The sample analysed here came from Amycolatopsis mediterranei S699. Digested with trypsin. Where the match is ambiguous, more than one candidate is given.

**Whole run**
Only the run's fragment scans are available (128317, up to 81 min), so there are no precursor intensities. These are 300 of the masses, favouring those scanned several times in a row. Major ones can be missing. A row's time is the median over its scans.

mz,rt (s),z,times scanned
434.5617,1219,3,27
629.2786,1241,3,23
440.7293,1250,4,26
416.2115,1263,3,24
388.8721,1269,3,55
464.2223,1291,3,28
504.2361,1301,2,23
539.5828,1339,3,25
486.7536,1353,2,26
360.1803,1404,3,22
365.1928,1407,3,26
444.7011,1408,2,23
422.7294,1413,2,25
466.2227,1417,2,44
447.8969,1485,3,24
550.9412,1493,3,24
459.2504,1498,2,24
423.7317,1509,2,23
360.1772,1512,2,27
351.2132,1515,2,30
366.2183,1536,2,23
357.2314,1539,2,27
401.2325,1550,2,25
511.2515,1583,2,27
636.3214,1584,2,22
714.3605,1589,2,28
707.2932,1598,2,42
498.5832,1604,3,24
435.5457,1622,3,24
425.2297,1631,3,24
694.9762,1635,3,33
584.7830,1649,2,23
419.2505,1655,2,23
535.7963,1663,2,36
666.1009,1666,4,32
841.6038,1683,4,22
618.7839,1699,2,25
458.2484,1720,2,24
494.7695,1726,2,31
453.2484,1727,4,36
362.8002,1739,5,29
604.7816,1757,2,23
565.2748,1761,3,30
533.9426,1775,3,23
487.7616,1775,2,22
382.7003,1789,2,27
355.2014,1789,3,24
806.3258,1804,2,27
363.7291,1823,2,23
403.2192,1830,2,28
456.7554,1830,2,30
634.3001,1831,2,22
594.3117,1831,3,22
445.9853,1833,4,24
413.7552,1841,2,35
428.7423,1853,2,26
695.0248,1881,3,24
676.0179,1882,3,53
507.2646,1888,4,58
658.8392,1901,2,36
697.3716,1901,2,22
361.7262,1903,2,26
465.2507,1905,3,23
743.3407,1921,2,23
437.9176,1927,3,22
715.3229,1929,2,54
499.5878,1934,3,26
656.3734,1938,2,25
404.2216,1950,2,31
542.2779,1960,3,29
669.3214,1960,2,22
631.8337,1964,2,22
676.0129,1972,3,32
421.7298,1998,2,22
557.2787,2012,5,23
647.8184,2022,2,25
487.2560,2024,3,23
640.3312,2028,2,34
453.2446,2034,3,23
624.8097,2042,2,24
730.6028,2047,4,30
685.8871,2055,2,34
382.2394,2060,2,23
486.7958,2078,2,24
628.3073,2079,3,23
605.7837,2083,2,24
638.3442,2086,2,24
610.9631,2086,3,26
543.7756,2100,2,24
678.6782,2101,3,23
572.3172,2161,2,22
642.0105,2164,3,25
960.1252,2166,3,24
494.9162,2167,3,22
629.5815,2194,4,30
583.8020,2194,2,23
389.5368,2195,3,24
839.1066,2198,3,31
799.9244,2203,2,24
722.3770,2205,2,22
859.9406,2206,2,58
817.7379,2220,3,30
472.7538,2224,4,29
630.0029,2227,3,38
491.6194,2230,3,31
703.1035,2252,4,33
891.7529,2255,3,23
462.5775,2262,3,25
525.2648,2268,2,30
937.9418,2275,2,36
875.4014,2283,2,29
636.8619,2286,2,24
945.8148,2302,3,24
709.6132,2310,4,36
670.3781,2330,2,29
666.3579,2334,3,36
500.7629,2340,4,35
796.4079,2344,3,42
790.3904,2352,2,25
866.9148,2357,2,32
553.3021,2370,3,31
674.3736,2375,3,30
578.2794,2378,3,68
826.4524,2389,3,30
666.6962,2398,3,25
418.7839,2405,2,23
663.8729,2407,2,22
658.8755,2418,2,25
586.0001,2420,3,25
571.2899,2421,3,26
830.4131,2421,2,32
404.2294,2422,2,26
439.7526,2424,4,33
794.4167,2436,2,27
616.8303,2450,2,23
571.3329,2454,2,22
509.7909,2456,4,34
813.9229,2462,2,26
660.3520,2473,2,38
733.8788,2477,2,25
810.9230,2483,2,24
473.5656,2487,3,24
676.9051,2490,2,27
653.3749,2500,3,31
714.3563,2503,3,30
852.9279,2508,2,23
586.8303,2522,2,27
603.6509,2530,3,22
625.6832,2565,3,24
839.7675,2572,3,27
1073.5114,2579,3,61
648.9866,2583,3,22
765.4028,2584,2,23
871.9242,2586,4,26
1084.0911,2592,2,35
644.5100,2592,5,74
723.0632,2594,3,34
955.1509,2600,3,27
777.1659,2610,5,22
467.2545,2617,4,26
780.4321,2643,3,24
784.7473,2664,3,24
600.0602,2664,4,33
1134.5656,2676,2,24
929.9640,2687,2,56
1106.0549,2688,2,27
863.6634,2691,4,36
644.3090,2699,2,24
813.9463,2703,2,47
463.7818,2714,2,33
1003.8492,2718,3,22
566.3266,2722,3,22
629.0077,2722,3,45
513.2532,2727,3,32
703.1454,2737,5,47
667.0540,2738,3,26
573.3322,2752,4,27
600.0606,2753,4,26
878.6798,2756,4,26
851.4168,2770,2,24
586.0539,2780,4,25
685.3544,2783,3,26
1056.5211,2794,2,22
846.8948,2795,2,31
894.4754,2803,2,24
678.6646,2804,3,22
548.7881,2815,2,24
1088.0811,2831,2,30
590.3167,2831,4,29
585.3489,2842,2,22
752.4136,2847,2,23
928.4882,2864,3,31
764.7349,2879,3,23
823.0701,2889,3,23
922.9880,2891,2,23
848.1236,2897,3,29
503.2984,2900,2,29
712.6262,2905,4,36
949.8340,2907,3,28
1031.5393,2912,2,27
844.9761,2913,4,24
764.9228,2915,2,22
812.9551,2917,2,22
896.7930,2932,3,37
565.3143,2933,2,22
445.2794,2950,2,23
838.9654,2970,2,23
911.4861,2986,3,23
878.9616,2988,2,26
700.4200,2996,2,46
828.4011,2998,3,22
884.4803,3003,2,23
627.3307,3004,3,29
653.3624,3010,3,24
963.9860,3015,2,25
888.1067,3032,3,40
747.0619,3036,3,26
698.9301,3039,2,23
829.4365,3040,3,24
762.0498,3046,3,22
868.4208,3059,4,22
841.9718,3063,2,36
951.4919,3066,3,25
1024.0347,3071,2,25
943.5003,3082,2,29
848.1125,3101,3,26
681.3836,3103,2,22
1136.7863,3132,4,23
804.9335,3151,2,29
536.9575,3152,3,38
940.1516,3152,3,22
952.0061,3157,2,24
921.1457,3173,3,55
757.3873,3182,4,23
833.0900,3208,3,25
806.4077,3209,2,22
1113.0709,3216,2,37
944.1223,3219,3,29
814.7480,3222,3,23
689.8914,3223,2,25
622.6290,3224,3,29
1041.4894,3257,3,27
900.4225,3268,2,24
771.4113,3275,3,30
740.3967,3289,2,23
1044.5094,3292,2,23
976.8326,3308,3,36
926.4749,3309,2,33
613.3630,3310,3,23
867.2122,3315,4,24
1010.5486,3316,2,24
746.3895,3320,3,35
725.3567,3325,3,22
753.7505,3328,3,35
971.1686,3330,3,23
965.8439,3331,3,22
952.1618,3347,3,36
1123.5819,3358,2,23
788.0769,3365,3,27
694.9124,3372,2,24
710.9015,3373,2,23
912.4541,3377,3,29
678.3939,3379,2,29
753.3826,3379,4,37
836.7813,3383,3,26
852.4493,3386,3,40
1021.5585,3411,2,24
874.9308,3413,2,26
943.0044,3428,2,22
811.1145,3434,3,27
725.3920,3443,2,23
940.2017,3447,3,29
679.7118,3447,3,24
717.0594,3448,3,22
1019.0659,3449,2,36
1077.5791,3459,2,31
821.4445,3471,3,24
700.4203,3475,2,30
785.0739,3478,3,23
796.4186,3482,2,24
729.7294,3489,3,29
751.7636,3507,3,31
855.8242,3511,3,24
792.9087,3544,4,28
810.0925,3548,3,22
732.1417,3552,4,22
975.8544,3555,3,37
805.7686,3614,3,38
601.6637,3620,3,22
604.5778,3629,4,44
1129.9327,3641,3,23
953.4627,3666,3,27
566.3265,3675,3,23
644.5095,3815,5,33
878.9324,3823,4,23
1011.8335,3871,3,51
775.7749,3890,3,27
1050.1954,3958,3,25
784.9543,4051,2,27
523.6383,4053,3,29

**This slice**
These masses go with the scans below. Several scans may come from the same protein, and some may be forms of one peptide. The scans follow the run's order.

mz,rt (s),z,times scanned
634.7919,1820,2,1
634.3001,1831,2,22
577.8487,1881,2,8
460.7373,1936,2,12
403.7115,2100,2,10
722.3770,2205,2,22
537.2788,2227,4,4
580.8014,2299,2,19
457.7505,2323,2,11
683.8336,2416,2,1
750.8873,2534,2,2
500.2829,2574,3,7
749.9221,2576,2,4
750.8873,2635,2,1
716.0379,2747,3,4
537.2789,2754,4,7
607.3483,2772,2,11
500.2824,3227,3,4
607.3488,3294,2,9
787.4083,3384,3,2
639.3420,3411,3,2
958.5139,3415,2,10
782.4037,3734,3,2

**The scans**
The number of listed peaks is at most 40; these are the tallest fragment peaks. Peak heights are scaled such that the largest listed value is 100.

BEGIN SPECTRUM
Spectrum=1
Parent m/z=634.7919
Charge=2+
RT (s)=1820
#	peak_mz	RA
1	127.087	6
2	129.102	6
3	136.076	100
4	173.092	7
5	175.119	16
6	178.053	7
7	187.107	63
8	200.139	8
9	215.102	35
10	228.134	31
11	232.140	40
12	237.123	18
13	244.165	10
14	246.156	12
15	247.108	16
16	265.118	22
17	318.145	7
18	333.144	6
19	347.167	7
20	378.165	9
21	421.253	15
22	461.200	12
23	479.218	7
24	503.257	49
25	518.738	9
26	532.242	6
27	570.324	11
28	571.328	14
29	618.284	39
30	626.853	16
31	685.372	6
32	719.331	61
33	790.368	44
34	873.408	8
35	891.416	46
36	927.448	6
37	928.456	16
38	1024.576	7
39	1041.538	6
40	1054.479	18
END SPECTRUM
Peak identities:
y1 +R	175.119
y2 +G	232.140
y3 +D	347.167
y5 +GV	503.257
y6 +N(+0.98)	618.284
y7 +T	719.331
y8 +A	790.368
y9 +T	891.416
y10 +Y	1054.479
b2 +DV	215.102
b3 +Y	378.165
b4 +T	479.218
y9-H2O	873.408
y10-H2O++	518.738
b4-H2O	461.200
b5-H2O	532.242
a2	187.107
TA internal	173.092
YT-CO internal	237.123
YT-H2O internal	247.108
YT internal	265.118
immonium Y	136.076
Proposed sequence: DVYTATN(+0.98)GVDGR
Match probability: 0.99
Other candidates: none close

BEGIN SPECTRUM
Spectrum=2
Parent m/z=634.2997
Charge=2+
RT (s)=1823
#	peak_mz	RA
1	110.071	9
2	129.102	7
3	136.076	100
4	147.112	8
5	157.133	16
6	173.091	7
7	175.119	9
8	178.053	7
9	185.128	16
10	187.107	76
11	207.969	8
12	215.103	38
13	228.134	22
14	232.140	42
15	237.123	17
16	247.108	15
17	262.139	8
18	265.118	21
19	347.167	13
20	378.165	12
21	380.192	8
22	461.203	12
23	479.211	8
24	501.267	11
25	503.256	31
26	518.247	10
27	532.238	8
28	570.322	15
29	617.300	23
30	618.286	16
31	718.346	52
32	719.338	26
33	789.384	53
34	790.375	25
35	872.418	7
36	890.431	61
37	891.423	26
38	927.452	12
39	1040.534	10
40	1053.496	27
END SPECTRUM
Compared with scan 1, the neutral mass is about 0.98 Da lighter. Recurring here: scan 1's b2, b3, b4, y1, y2, y3 and y5. Shifted by that mass: scan 1's y6 to 617.300, y7 to 718.346, y8 to 789.384, y9 to 890.431, y10 to 1053.496.
Peak identities:
y1 +R	175.119
y2 +G	232.140
y3 +D	347.167
y5 +GV	503.256
y6 +N	617.300
y7 +T	718.346
y8 +A	789.384
y9 +T	890.431
y10 +Y	1053.496
b2 +DV	215.103
b3 +Y	378.165
b4 +T	479.211
y9-H2O	872.418
y10-H2O++	518.247
b4-H2O	461.203
b5-H2O	532.238
a2	187.107
TA internal	173.091
YT-CO internal	237.123
YT-H2O internal	247.108
YT internal	265.118
immonium Y	136.076
Proposed sequence: DVYTATNGVDGR
Match probability: 0.99
Other candidates: none close

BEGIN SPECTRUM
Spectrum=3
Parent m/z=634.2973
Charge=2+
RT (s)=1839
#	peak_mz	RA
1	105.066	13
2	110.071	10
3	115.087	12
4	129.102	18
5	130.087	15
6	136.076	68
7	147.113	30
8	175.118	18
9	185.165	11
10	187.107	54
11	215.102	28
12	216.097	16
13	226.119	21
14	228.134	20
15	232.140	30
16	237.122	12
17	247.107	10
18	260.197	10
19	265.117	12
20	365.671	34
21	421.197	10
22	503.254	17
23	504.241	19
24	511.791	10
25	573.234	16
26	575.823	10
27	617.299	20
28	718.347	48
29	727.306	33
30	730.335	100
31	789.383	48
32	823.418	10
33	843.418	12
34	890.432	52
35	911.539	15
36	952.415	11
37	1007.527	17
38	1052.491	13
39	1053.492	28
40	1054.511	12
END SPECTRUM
The same precursor as scan 2 and at about the same time. The peaks in common include scan 2's y1, y2, y5, y6, y7, y8, y9 and y10.
Peak identities:
y1 +R	175.118
y2 +G	232.140
y5 +GVD	503.254
y6 +N	617.299
y7 +T	718.347
y8 +A	789.383
y9 +T	890.432
y10 +Y	1053.492
b2 +DV	215.102
a2	187.107
TN internal	216.097
YT-CO internal	237.122
YT-H2O internal	247.107
YT internal	265.117
immonium Y	136.076
Proposed sequence: DVYTATNGVDGR
Match probability: 0.99
Other candidates: none close

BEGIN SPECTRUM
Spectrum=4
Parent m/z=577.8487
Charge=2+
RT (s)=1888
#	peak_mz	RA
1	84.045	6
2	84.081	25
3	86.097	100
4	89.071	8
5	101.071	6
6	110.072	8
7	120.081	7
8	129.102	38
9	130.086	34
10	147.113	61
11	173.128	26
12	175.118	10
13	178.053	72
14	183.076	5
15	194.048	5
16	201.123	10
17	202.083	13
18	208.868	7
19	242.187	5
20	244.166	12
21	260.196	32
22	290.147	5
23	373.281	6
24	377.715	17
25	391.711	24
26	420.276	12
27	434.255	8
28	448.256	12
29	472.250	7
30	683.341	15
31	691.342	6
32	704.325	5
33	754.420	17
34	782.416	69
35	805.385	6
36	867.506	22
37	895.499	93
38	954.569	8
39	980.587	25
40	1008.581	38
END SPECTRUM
Peak identities:
y1 +K	147.113
y2 +I	260.196
y3 +L	373.281
y7++	420.276
y8 +D	954.569
b2 +TV	201.123
b4 +DR	472.250
b6 +PN	683.341
b7 +V	782.416
b7++	391.711
b8 +L	895.499
b8++	448.256
b9 +I	1008.581
y1-H2O	129.102
y1-NH3	130.086
y2-H2O	242.187
a2	173.128
a7	754.420
a8	867.506
a9	980.587
immonium K-NH3	84.081
immonium L/I	86.097
Proposed sequence: TVDRPNVLIK
Match probability: 0.99
Other candidates: none close

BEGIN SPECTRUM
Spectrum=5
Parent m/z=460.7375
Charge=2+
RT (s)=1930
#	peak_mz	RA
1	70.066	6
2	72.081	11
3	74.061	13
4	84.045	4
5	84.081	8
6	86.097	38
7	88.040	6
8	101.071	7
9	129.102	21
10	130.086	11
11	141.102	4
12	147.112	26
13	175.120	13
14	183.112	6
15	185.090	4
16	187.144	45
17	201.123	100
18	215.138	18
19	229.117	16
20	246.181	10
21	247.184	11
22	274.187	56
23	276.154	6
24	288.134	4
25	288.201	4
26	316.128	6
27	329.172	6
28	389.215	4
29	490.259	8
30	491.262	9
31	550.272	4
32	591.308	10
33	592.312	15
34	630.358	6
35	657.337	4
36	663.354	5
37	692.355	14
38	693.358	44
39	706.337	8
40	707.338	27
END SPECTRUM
Peak identities:
y1 +R	175.120
y2 +V	274.187
y3 +D	389.215
y4 +T	490.259
y5 +T	591.308
y6 +T	692.355
b2 +DL	229.117
a1	88.040
a2	201.123
LT-CO internal	187.144
LT internal	215.138
immonium V	72.081
immonium T	74.061
immonium L/I	86.097
Proposed sequence: DLTTTDVR
Match probability: 0.99
Other candidates: none close

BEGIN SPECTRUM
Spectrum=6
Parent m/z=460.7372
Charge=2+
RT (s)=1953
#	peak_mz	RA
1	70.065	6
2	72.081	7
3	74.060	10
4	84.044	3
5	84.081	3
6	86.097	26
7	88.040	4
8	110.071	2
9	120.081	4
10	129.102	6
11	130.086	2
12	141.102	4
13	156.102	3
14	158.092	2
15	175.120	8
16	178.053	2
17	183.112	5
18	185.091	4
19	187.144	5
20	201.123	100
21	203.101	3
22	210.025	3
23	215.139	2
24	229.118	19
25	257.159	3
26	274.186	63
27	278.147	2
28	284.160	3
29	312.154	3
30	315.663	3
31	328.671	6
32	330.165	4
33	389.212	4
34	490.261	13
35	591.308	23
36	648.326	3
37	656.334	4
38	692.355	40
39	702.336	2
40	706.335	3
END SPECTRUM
Same precursor as scan 5 and at about the same time. Shared peaks include scan 5's b2, y1, y2, y3, y4, y5 and y6.
Peak identities:
y1 +R	175.120
y2 +V	274.186
y3 +D	389.212
y4 +T	490.261
y5 +T	591.308
y6 +T	692.355
b2 +DL	229.118
b3 +T	330.165
y1-NH3	158.092
y2-NH3	257.159
b3-H2O	312.154
a1	88.040
a2	201.123
TT-H2O internal	185.091
LT-CO internal	187.144
TT internal	203.101
LT internal	215.139
immonium V	72.081
immonium T	74.060
immonium L/I	86.097
Proposed sequence: DLTTTDVR
Match probability: 0.99
Other candidates: none close

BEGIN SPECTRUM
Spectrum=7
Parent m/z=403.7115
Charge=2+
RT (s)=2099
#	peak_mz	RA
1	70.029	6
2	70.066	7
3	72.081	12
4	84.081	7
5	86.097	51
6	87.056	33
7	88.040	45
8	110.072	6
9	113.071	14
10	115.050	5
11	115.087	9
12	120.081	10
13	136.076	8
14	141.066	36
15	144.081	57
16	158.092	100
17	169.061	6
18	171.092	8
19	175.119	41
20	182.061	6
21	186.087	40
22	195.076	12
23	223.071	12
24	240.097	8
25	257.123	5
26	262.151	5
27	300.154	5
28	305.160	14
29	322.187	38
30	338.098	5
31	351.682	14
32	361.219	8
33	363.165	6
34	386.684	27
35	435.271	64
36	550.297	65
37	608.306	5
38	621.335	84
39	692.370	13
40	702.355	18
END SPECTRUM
Peak identities:
y1 +R	175.119
y2 +F	322.187
y3 +L	435.271
y4 +D	550.297
y5 +A	621.335
y6 +A	692.370
b2 +NA	186.087
b3 +A	257.123
y2-NH3	305.160
b2-NH3	169.061
b3-NH3	240.097
a1	87.056
a2	158.092
ADL internal	300.154
immonium L/I	86.097
immonium D	88.040
immonium F	120.081
Proposed sequence: NAADLFR
Match probability: 0.99
Other candidates: none close

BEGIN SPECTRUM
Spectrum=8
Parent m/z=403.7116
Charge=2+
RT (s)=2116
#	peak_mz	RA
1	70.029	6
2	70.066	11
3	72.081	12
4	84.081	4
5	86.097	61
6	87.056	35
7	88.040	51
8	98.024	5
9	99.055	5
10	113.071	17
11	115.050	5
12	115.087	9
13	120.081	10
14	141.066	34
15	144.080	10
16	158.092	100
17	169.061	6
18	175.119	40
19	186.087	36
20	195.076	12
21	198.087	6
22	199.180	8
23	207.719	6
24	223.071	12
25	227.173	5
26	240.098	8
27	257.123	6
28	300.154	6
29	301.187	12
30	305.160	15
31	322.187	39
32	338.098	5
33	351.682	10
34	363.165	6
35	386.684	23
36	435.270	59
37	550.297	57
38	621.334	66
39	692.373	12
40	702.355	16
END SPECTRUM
Same precursor as scan 7 and at about the same time. The peaks in common include that scan's b2, b3, y1, y2, y3, y4, y5 and y6.
Peak identities:
y1 +R	175.119
y2 +F	322.187
y3 +L	435.270
y4 +D	550.297
y5 +A	621.334
y6 +A	692.373
b2 +NA	186.087
b3 +A	257.123
y2-NH3	305.160
b2-NH3	169.061
b3-NH3	240.098
a1	87.056
a2	158.092
ADL internal	300.154
immonium L/I	86.097
immonium D	88.040
immonium F	120.081
Proposed sequence: NAADLFR
Match probability: 0.99
Other candidates: none close

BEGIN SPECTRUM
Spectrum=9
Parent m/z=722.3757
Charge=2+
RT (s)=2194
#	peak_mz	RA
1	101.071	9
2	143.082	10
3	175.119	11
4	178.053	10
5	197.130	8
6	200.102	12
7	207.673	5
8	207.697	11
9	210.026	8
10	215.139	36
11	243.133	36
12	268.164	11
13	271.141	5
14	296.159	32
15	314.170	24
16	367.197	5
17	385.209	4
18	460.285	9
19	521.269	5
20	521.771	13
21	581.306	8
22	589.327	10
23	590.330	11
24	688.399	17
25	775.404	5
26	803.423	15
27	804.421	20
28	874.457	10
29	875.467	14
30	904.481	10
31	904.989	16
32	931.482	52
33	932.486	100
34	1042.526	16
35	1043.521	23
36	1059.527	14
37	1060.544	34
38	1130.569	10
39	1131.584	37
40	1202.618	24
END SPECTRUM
Peak identities:
y1 +R	175.119
y4 +ATI	460.285
y5 +E	589.327
y6 +V	688.399
y7 +D	803.423
y8 +A	874.457
y9 +G	931.482
y10 +Q	1059.527
y11 +A	1130.569
b2 +EL	243.133
b3 +A	314.170
b4 +A	385.209
y10-NH3	1042.526
y10-H2O++	521.269
b3-H2O	296.159
b4-H2O	367.197
a2	215.139
AA internal	143.082
AQ internal	200.102
AAQ internal	271.141
immonium Q	101.071
Proposed sequence: ELAAQGADVEATIR
Match probability: 0.99
Other candidates: none close

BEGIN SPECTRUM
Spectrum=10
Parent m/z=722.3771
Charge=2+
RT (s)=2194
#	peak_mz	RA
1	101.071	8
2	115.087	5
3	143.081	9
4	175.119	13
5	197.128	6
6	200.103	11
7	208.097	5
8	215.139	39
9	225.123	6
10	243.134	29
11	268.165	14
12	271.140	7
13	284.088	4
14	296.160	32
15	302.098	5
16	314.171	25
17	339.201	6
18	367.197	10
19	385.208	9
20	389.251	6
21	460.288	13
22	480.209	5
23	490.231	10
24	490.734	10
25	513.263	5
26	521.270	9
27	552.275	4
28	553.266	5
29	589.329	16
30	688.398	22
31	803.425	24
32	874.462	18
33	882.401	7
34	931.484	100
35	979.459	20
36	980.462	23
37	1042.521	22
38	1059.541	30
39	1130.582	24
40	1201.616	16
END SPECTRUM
The same precursor as scan 9 and at about the same time. Recurring here: that scan's y4, y5, y6, y7, y8, y9, y10 and y11.
Peak identities:
y1 +R	175.119
y3 +TI	389.251
y4 +A	460.288
y5 +E	589.329
y6 +V	688.398
y7 +D	803.425
y8 +A	874.462
y9 +G	931.484
y10 +Q	1059.541
y11 +A	1130.582
y12 +A	1201.616
b2 +EL	243.134
b3 +A	314.171
b4 +A	385.208
b5 +Q	513.263
y10-NH3	1042.521
y10-H2O++	521.270
b2-H2O	225.123
b3-H2O	296.160
b4-H2O	367.197
b6-H2O	552.275
b6-NH3	553.266
a2	215.139
AA-CO internal	115.087
AA internal	143.081
AQ internal	200.103
AAQ internal	271.140
immonium Q	101.071
Proposed sequence: ELAAQGADVEATIR
Match probability: 0.99
Other candidates: none close

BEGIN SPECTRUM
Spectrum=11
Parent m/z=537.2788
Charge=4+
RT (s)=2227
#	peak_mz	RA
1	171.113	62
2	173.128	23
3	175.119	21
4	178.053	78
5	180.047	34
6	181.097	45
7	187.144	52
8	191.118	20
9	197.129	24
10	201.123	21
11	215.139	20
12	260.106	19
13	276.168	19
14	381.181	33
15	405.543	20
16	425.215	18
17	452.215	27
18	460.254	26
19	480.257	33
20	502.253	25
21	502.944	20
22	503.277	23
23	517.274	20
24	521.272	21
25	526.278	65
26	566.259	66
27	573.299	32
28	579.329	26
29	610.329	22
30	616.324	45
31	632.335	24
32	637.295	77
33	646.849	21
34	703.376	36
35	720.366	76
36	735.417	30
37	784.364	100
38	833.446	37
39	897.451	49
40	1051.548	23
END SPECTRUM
Peak identities:
y4	452.215
y5 +N	566.259
y6 +A	637.295
y7 +F	784.364
y8 +I	897.451
b3 +DKH	381.181
b4 +V	480.257
b5 +V	579.329
b7 +GV	735.417
b10 +TTN	1051.548
b10++	526.278
y6-CH4SO	573.299
y7-CH4SO	720.366
y8-CH4SO	833.446
b9-H2O++	460.254
b10-H2O++	517.274
b12-H2O++	616.324
VT-CO internal	173.128
TI-CO internal	187.144
TI-H2O internal	197.129
VT internal	201.123
TI internal	215.139
Proposed sequence: DKHVVGVTTNPTIFANAM(+15.99)SK
Match probability: 0.99
Other candidates: none close

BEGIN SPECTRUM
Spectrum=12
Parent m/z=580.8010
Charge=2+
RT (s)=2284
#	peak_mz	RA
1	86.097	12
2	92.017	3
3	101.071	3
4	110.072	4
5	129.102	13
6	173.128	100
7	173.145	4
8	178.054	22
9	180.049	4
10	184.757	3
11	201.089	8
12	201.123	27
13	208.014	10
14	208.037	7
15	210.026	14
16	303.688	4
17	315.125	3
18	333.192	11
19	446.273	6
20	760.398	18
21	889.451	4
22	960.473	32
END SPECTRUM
Peak identities:
y2 +WK	333.192
y3 +L	446.273
y6 +AQD	760.398
y7 +E	889.451
y8 +A	960.473
b2 +TV	201.123
y1-H2O	129.102
a2	173.128
AE internal	201.089
immonium L/I	86.097
immonium Q	101.071
Proposed sequence: TVAEAQDLWK
Match probability: 0.99
Other candidates: none close

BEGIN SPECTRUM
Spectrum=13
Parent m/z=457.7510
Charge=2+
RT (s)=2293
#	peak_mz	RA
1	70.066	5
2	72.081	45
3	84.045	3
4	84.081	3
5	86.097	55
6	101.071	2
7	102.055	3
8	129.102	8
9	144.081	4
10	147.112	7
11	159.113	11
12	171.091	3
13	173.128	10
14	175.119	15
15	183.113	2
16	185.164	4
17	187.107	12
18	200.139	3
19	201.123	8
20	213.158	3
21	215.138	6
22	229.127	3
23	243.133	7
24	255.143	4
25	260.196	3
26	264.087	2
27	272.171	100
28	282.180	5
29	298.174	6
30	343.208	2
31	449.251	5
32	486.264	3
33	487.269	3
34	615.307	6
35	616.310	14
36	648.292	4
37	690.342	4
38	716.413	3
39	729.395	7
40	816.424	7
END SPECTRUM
Peak identities:
y1 +R	175.119
y2 +P	272.171
y4 +VD	486.264
y5 +E	615.307
b2 +VS	187.107
y2-NH3	255.143
b3-H2O	282.180
a2	159.113
SI-CO internal	173.128
SI-H2O internal	183.113
SI internal	201.123
IE-CO internal	215.138
IE internal	243.133
immonium P	70.066
immonium V	72.081
immonium E-H2O	84.045
immonium L/I	86.097
immonium E	102.055
Proposed sequence: VSIEVDPR
Match probability: 0.99
Other candidates: none close

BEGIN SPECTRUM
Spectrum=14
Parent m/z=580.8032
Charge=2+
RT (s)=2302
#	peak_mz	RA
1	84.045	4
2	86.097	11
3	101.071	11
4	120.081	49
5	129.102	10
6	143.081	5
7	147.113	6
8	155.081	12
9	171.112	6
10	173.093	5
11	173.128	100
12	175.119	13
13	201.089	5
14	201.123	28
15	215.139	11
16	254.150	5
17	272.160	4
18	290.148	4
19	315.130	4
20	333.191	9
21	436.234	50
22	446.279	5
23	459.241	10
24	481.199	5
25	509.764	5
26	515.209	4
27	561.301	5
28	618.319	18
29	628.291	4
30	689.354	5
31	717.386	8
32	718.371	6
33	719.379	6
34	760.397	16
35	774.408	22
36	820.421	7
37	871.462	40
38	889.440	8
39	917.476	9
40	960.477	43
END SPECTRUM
The same precursor as scan 12 and at about the same time. The peaks in common include scan 12's b2, y2, y3, y6, y7 and y8.
Peak identities:
y1 +K	147.113
y2 +W	333.191
y3 +L	446.279
y4 +D	561.301
y5 +Q	689.354
y6 +A	760.397
y7 +E	889.440
y8 +A	960.477
b2 +TV	201.123
b3 +A	272.160
y1-H2O	129.102
b3-H2O	254.150
a2	173.128
VA internal	171.112
AQD internal	315.130
immonium E-H2O	84.045
immonium L/I	86.097
immonium Q	101.071
Proposed sequence: TVAEAQDLWK
Match probability: 0.99
Other candidates: none close

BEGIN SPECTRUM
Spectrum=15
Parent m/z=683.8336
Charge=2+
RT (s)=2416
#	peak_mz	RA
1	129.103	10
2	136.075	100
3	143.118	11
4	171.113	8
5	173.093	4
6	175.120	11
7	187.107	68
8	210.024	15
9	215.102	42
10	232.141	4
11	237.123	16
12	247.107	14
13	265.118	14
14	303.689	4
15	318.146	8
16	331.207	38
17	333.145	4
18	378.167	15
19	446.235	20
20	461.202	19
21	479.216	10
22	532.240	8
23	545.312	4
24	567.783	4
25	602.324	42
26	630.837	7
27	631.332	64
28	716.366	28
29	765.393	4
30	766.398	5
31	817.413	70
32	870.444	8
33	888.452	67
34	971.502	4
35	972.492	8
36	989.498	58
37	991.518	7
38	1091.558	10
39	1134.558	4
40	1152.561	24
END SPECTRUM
Compared with scan 2, this peptide measures about 99.07 Da heavier. The peaks in common include that scan's b2, b3 and b4. Moved by the same mass: that scan's y2 to 331.207 (y3 here), y3 to 446.235 (y4 here), y5 to 602.324 (y6 here), y6 to 716.366 (y7 here), y7 to 817.413 (y8 here).
Peak identities:
y3 +GRV	331.207
y4 +D	446.235
y6 +GV	602.324
y7 +N	716.366
y8 +T	817.413
y9 +A	888.452
y10 +T	989.498
y11 +Y	1152.561
b2 +DV	215.102
b3 +Y	378.167
b4 +T	479.216
y9-H2O	870.444
y11-H2O	1134.558
y11-H2O++	567.783
b4-H2O	461.202
b5-H2O	532.240
a2	187.107
TA internal	173.093
YT-CO internal	237.123
YT-H2O internal	247.107
YT internal	265.118
immonium Y	136.075
Proposed sequence: DVYTATNGVDGRV
Match probability: 0.99
Other candidates: none close

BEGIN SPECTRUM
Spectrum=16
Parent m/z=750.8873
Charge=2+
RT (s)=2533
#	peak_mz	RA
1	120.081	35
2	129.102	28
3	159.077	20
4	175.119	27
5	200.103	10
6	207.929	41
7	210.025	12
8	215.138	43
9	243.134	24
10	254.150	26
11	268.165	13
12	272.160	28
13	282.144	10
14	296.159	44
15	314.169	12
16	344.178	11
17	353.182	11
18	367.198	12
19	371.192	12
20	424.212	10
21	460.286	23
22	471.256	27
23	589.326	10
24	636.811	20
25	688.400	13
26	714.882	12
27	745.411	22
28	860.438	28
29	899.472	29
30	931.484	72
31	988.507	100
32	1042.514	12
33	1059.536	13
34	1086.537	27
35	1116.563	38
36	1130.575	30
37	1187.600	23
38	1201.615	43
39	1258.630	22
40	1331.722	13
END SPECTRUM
Against scan 10, the neutral mass is about 57.02 Da heavier. Recurring here: scan 10's b2, b3, y1, y4, y5 and y6. Moved by the same mass: that scan's y7 to 860.438, y8 to 931.484, y9 to 988.507, y10 to 1116.563, y11 to 1187.600.
Peak identities:
y1 +R	175.119
y4 +ATI	460.286
y5 +E	589.326
y6 +V	688.400
y7 +D(+57.02)	860.438
y8 +A	931.484
y9 +G	988.507
y10 +Q	1116.563
y11 +A	1187.600
y12 +A	1258.630
b2 +EL	243.134
b3 +A	314.169
b3-H2O	296.159
b4-H2O	367.198
a2	215.138
AQ internal	200.103
Proposed sequence: ELAAQGAD(+57.02)VEATIR
Match probability: 0.70
Other candidates: another sequence or form 0.30

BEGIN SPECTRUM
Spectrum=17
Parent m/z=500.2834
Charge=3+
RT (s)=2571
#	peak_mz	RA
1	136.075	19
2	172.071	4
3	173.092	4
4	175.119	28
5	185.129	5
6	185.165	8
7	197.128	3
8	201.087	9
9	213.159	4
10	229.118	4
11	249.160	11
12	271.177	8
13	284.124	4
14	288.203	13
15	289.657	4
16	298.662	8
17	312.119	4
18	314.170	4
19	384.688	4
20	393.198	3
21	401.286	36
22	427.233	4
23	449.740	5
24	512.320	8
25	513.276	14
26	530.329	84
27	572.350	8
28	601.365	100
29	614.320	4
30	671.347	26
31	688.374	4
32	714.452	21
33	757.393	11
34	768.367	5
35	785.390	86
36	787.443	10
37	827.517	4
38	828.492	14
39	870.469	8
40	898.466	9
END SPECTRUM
Peak identities:
y1 +R	175.119
y2 +I	288.203
y3 +L	401.286
y4 +E	530.329
y5 +A	601.365
y6 +L	714.452
y7 +N	828.492
b4	513.276
b5 +T	614.320
b6 +G	671.347
b7 +N	785.390
b7++	393.198
b8 +L	898.466
b8++	449.740
y2-NH3	271.177
y4-H2O	512.320
b5-H2O++	298.662
b7-NH3	768.367
b7-NH3++	384.688
a7	757.393
GN internal	172.071
AE-CO internal	173.092
LA internal	185.129
AE internal	201.087
LAE internal	314.170
Proposed sequence: ERLNTGNLAELIR
Match probability: 0.99
Other candidates: none close

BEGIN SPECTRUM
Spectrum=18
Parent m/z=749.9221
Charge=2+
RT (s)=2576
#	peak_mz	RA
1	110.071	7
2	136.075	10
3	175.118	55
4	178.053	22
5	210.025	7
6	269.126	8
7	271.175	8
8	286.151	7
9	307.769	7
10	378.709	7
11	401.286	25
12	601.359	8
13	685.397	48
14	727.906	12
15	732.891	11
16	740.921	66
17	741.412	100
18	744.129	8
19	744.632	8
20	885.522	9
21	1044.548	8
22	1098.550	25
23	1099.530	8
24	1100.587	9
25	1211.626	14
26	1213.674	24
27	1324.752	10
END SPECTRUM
The same neutral mass as scan 17, in a different charge state and at about the same time. Recurring here: scan 17's y1, y3 and y5.
Peak identities:
y1 +R	175.118
y3 +LI	401.286
y5 +AE	601.359
y8 +GNL	885.522
y10 +NT	1100.587
y11 +L	1213.674
y12++ +R	685.397
b2 +ER	286.151
b10	1098.550
b11 +L	1211.626
y2-NH3	271.175
b2-NH3	269.126
p-H2O++	740.921
p-NH3++	741.412
Proposed sequence: ERLNTGNLAELIR
Match probability: 0.99
Other candidates: none close

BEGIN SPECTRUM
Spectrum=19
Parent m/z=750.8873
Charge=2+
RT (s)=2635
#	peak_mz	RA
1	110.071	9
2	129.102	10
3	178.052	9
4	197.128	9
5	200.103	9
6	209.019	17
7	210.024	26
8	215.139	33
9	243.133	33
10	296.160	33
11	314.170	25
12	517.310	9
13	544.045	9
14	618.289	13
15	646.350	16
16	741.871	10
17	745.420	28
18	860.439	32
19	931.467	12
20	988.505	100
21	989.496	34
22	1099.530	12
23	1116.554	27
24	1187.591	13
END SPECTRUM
Peak identities:
y5	646.350
y6 +V	745.420
y7 +D	860.439
y8 +A	931.467
y9 +G	988.505
y10 +Q	1116.554
y11 +A	1187.591
b2 +EL	243.133
b3 +A	314.170
y10-NH3	1099.530
b3-H2O	296.160
a2	215.139
p-H2O++	741.871
AQ internal	200.103
Proposed sequence: ELAAQGADVE(+57.02)ATIR
Match probability: 0.30
Other candidates: another sequence or form 0.70

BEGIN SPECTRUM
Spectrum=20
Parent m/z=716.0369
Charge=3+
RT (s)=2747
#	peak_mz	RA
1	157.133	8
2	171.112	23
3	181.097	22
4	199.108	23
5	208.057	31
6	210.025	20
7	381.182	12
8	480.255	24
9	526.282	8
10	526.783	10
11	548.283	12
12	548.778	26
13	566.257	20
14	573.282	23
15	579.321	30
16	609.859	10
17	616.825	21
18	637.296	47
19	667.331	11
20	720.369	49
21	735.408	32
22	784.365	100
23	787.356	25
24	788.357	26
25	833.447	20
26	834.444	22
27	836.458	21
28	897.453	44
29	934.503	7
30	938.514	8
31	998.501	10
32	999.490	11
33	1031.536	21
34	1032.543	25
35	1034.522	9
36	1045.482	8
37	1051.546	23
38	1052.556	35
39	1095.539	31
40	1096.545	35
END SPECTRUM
The same neutral mass as scan 11, in a different charge state, but 9 min later. The peaks in common include that scan's b5, b7, b10, b10++, y5, y6, y7 and y8.
Peak identities:
y5	566.257
y6 +A	637.296
y7 +F	784.365
y8 +I	897.453
y9 +T	998.501
y10 +P	1095.539
y10++	548.283
b3 +DKH	381.182
b4 +V	480.255
b5 +V	579.321
b7 +GV	735.408
b8 +T	836.458
b10 +TN	1051.546
b10++	526.282
y7-CH4SO	720.369
y8-CH4SO	833.447
b10-NH3	1034.522
b12-NH3++	616.825
PT-CO internal	171.112
PT-H2O internal	181.097
PT internal	199.108
b10++ isotope	526.783
y10 isotope	1096.545
Proposed sequence: DKHVVGVTTNPTIFANAM(+15.99)SK
Match probability: 0.99
Other candidates: none close

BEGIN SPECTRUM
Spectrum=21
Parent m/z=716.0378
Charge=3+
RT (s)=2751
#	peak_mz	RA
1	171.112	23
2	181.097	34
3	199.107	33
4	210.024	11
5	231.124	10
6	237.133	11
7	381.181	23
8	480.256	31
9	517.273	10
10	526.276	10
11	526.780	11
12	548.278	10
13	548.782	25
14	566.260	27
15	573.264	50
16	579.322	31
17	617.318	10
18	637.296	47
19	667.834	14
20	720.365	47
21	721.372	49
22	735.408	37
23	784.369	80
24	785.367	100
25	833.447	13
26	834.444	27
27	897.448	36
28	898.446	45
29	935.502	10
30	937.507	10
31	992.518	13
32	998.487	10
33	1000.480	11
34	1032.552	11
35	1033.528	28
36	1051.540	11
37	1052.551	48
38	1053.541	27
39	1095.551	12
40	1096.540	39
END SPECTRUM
Same precursor as scan 20 and at about the same time. Shared peaks include scan 20's b10++, y5, y6, y7, y8, y9, y10 and y10++.
Peak identities:
y5	566.260
y6 +A	637.296
y7 +F	784.369
y8 +I	897.448
y9 +T	998.487
y10 +P	1095.551
y10++	548.278
b3 +DKH	381.181
b4 +V	480.256
b5 +V	579.322
b7 +GV	735.408
b9 +TT	937.507
b10 +N	1051.540
b10++	526.276
b19++	1000.480
y7-CH4SO	720.365
y8-CH4SO	833.447
b10-H2O	1033.528
b10-H2O++	517.273
b10++ isotope	526.780
Proposed sequence: DKHVVGVTTNPTIFANAM(+15.99)SK
Match probability: 0.99
Other candidates: none close

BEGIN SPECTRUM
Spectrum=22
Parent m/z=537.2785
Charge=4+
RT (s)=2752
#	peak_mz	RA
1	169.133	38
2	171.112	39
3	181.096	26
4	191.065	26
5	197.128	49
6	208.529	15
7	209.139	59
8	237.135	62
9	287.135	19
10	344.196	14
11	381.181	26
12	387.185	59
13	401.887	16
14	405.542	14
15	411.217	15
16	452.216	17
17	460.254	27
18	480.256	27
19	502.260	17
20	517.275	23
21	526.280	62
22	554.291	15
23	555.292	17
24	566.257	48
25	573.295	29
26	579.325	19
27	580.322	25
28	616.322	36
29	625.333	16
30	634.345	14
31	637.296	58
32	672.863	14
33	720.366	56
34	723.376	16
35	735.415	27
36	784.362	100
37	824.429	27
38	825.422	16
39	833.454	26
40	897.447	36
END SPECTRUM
Same precursor as scan 11, but 9 min later. Recurring here: scan 11's b5, b7, b10++, y4, y5, y6, y7 and y8.
Peak identities:
y4	452.216
y5 +N	566.257
y6 +A	637.296
y7 +F	784.362
y8 +I	897.447
b3 +DKH	381.181
b4 +V	480.256
b5 +V	579.325
b7 +GV	735.415
b10++ +TTN	526.280
b12++ +PT	625.333
y5-CH4SO	502.260
y6-CH4SO	573.295
y7-CH4SO	720.366
y8-CH4SO	833.454
y16-NH3++	825.422
b9-H2O++	460.254
b10-H2O++	517.275
b12-H2O++	616.322
b13-H2O++	672.863
HV-CO internal	209.139
HV internal	237.135
Proposed sequence: DKHVVGVTTNPTIFANAM(+15.99)SK
Match probability: 0.99
Other candidates: none close

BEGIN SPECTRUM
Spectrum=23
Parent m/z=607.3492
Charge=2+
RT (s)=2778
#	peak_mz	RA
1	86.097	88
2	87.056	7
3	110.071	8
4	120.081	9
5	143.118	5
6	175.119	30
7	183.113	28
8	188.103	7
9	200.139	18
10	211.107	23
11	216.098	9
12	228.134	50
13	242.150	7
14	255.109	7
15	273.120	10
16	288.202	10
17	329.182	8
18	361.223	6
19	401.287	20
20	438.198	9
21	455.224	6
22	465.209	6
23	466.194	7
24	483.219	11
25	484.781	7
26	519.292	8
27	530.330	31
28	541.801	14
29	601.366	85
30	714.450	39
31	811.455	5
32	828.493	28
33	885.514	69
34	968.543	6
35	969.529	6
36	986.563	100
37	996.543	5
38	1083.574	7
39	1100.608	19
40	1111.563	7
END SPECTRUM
Relative to scan 17, the neutral mass is about 285.14 Da lighter. Recurring here: that scan's y1, y2, y3, y4, y5, y6 and y7. Moved by the same mass: that scan's b4 to 228.134 (b2 here), b5 to 329.182 (b3 here).
Peak identities:
y1 +R	175.119
y2 +I	288.202
y3 +L	401.287
y4 +E	530.330
y5 +A	601.366
y6 +L	714.450
y7 +N	828.493
y8 +G	885.514
y9 +T	986.563
y10 +N	1100.608
b2 +LN	228.134
b3 +T	329.182
y9-H2O	968.543
y9-NH3	969.529
y9-H2O++	484.781
y10-NH3	1083.574
y10-H2O++	541.801
b2-NH3	211.107
b5-NH3	483.219
a2	200.139
NT-CO internal	188.103
NT internal	216.098
NTG-H2O internal	255.109
NTG internal	273.120
immonium L/I	86.097
immonium N	87.056
Proposed sequence: LNTGNLAELIR
Match probability: 0.99
Other candidates: none close

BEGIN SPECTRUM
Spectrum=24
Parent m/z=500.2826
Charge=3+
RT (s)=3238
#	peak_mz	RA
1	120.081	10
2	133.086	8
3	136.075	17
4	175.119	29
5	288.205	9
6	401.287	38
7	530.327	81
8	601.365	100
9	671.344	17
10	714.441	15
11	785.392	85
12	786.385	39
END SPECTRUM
Same precursor as scan 17, but 11 min later. Recurring here: scan 17's b6, b7, y1, y2, y3, y4, y5 and y6.
Peak identities:
y1 +R	175.119
y2 +I	288.205
y3 +L	401.287
y4 +E	530.327
y5 +A	601.365
y6 +L	714.441
b6	671.344
b7 +N	785.392
Proposed sequence: ERLNTGNLAELIR
Match probability: 0.99
Other candidates: none close

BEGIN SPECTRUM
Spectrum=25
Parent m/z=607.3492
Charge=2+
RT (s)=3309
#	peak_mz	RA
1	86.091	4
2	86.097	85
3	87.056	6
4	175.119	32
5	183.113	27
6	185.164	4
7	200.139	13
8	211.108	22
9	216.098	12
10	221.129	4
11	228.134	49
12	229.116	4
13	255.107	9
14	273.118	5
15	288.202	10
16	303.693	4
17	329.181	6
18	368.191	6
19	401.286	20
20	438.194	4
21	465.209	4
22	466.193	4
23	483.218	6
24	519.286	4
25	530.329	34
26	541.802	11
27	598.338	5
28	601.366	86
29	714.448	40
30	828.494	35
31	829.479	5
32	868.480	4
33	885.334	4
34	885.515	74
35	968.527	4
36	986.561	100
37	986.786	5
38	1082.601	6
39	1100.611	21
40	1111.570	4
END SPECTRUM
The same precursor as scan 23, but 9 min later. Recurring here: scan 23's y3, y4, y5, y6, y7, y8, y9 and y10.
Peak identities:
y1 +R	175.119
y2 +I	288.202
y3 +L	401.286
y4 +E	530.329
y5 +A	601.366
y6 +L	714.448
y7 +N	828.494
y8 +G	885.515
y9 +T	986.561
y10 +N	1100.611
b2 +LN	228.134
b3 +T	329.181
y8-NH3	868.480
y10-H2O	1082.601
y10-H2O++	541.802
b2-NH3	211.108
b4-H2O	368.191
b5-NH3	483.218
a2	200.139
p-H2O++	598.338
NT internal	216.098
NTG-H2O internal	255.107
NTG internal	273.118
immonium L/I	86.097
immonium N	87.056
Proposed sequence: LNTGNLAELIR
Match probability: 0.99
Other candidates: none close

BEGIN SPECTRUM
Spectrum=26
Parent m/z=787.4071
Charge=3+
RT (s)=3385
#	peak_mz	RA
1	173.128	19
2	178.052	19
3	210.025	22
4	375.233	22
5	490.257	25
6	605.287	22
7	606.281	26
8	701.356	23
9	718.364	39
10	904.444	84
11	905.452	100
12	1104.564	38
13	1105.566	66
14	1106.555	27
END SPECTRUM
Peak identities:
y3 +LSR	375.233
y4 +D	490.257
y5 +D	605.287
y6 +L	718.364
y7 +W	904.444
y9 +SI	1104.564
y6-NH3	701.356
Proposed sequence: SNDKLAALSEAGVSIWLDDLSR
Match probability: 0.90
Other candidates: none close

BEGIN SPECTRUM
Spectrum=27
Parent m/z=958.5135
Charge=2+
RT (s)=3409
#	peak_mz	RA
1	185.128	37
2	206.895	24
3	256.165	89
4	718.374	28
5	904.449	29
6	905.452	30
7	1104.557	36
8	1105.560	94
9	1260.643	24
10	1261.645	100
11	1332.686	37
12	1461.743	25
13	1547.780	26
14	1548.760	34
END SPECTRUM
Against scan 26, the neutral mass is about 444.19 Da lighter. The peaks in common include that scan's y6, y7 and y9.
Peak identities:
y6	718.374
y7 +W	904.449
y9 +SI	1104.557
y11 +GV	1260.643
y14 +SEA	1547.780
b2 +LA	185.128
b3 +A	256.165
y7 isotope	905.452
Proposed sequence: LAALSEAGVSIWLDDLSR
Match probability: 0.90
Other candidates: none close

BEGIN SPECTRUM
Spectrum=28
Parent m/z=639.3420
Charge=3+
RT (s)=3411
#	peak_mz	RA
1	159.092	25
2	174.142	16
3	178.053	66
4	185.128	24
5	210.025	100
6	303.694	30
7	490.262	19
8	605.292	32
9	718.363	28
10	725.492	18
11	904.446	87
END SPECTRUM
The same neutral mass as scan 27, in a different charge state and at about the same time. Recurring here: that scan's b2, y6 and y7.
Peak identities:
y4	490.262
y5 +D	605.292
y6 +L	718.363
y7 +W	904.446
b2 +LA	185.128
immonium W	159.092
Proposed sequence: LAALSEAGVSIWLDDLSR
Match probability: 0.90
Other candidates: none close

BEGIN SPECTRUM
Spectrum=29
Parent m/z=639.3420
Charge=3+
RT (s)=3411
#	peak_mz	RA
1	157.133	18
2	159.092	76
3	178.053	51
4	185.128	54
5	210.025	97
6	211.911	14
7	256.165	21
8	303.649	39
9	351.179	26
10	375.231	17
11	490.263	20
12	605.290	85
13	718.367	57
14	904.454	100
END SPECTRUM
Same precursor as scan 28 and at about the same time. The peaks in common include scan 28's b2, y4, y5, y6 and y7.
Peak identities:
y3 +LSR	375.231
y4 +D	490.263
y5 +D	605.290
y6 +L	718.367
y7 +W	904.454
b2 +LA	185.128
b3 +A	256.165
y6-NH3++	351.179
a2	157.133
immonium W	159.092
Proposed sequence: LAALSEAGVSIWLDDLSR
Match probability: 0.90
Other candidates: none close

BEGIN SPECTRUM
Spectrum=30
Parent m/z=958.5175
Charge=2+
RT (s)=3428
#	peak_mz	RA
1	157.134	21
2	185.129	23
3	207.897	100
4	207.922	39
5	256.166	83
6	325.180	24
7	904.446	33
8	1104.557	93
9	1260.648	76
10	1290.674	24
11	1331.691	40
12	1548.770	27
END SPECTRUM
Same precursor as scan 27 and at about the same time. Shared peaks include that scan's b2, b3, y7, y9 and y11.
Peak identities:
y7	904.446
y9 +SI	1104.557
y11 +GV	1260.648
y12 +A	1331.691
b2 +LA	185.129
b3 +A	256.166
a2	157.134
Proposed sequence: LAALSEAGVSIWLDDLSR
Match probability: 0.90
Other candidates: none close

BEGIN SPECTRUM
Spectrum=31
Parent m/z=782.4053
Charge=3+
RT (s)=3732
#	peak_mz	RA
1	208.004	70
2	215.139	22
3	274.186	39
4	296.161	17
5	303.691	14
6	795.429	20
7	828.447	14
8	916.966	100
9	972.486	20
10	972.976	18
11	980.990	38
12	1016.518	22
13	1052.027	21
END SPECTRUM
Peak identities:
y2 +VR	274.186
y5++ +TTD	296.161
y14++	795.429
y17++ +GAD	916.966
y18++ +Q	980.990
y19++ +A	1016.518
y20++ +A	1052.027
y18-NH3++	972.486
a2	215.139
Proposed sequence: ELAAQGADVEATIRDLTTTDVR
Match probability: 0.90
Other candidates: none close

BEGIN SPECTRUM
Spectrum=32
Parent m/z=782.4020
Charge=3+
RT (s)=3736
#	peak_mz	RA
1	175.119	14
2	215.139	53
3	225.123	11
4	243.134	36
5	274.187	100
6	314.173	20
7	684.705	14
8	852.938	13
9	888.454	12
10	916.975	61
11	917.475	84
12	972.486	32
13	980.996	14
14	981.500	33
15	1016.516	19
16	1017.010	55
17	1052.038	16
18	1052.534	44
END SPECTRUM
The same precursor as scan 31 and at about the same time. Shared peaks include scan 31's y2, y17++, y18++, y19++ and y20++.
Peak identities:
y1 +R	175.119
y2 +V	274.187
y15++	852.938
y16++ +A	888.454
y17++ +G	916.975
y18++ +Q	980.996
y19++ +A	1016.516
y20++ +A	1052.038
b2 +EL	243.134
b3 +A	314.173
y18-NH3++	972.486
b2-H2O	225.123
a2	215.139
y17++ isotope	917.475
Proposed sequence: ELAAQGADVEATIRDLTTTDVR
Match probability: 0.90
Other candidates: none close

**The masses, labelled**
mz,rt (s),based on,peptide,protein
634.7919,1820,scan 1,DVYTATN(+0.98)GVDGR,tal
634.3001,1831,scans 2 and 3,DVYTATNGVDGR,tal
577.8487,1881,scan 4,TVDRPNVLIK,tal
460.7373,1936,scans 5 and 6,DLTTTDVR,tal
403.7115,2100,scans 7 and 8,NAADLFR,tal
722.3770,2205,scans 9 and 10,ELAAQGADVEATIR,tal
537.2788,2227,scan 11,DKHVVGVTTNPTIFANAM(+15.99)SK,tal
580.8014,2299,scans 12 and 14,TVAEAQDLWK,tal
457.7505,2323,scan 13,VSIEVDPR,tal
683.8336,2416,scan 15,DVYTATNGVDGRV,tal
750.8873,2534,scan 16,ELAAQGAD(+57.02)VEATIR (uncertain),"tal, if the peptide is right"
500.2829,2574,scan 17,ERLNTGNLAELIR,tal
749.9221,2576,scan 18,ERLNTGNLAELIR,tal
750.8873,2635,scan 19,ELAAQGADVE(+57.02)ATIR (only a guess),"tal, if the peptide is right"
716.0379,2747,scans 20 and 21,DKHVVGVTTNPTIFANAM(+15.99)SK,tal
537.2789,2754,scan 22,DKHVVGVTTNPTIFANAM(+15.99)SK,tal
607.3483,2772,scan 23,LNTGNLAELIR,tal
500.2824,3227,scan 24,ERLNTGNLAELIR,tal
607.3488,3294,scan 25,LNTGNLAELIR,tal
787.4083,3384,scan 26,SNDKLAALSEAGVSIWLDDLSR,tal
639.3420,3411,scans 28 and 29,LAALSEAGVSIWLDDLSR,tal
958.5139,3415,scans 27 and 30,LAALSEAGVSIWLDDLSR,tal
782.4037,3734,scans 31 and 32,ELAAQGADVEATIRDLTTTDVR,tal

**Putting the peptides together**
- Scans 1, 2, 3, 4, 5, 6, 7, 8, 9, 10, 11, 12, 13, 14, 15, 17, 18, 20, 21, 22, 23, 24, 25, 26, 27, 28, 29, 30, 31 and 32: 14 peptides of Transaldolase (tal, A0A9R0NVB3). These scans cover residues 2-56, 66-114 and 122-141 of its 370 residues. Scans 16 and 19 may belong here too.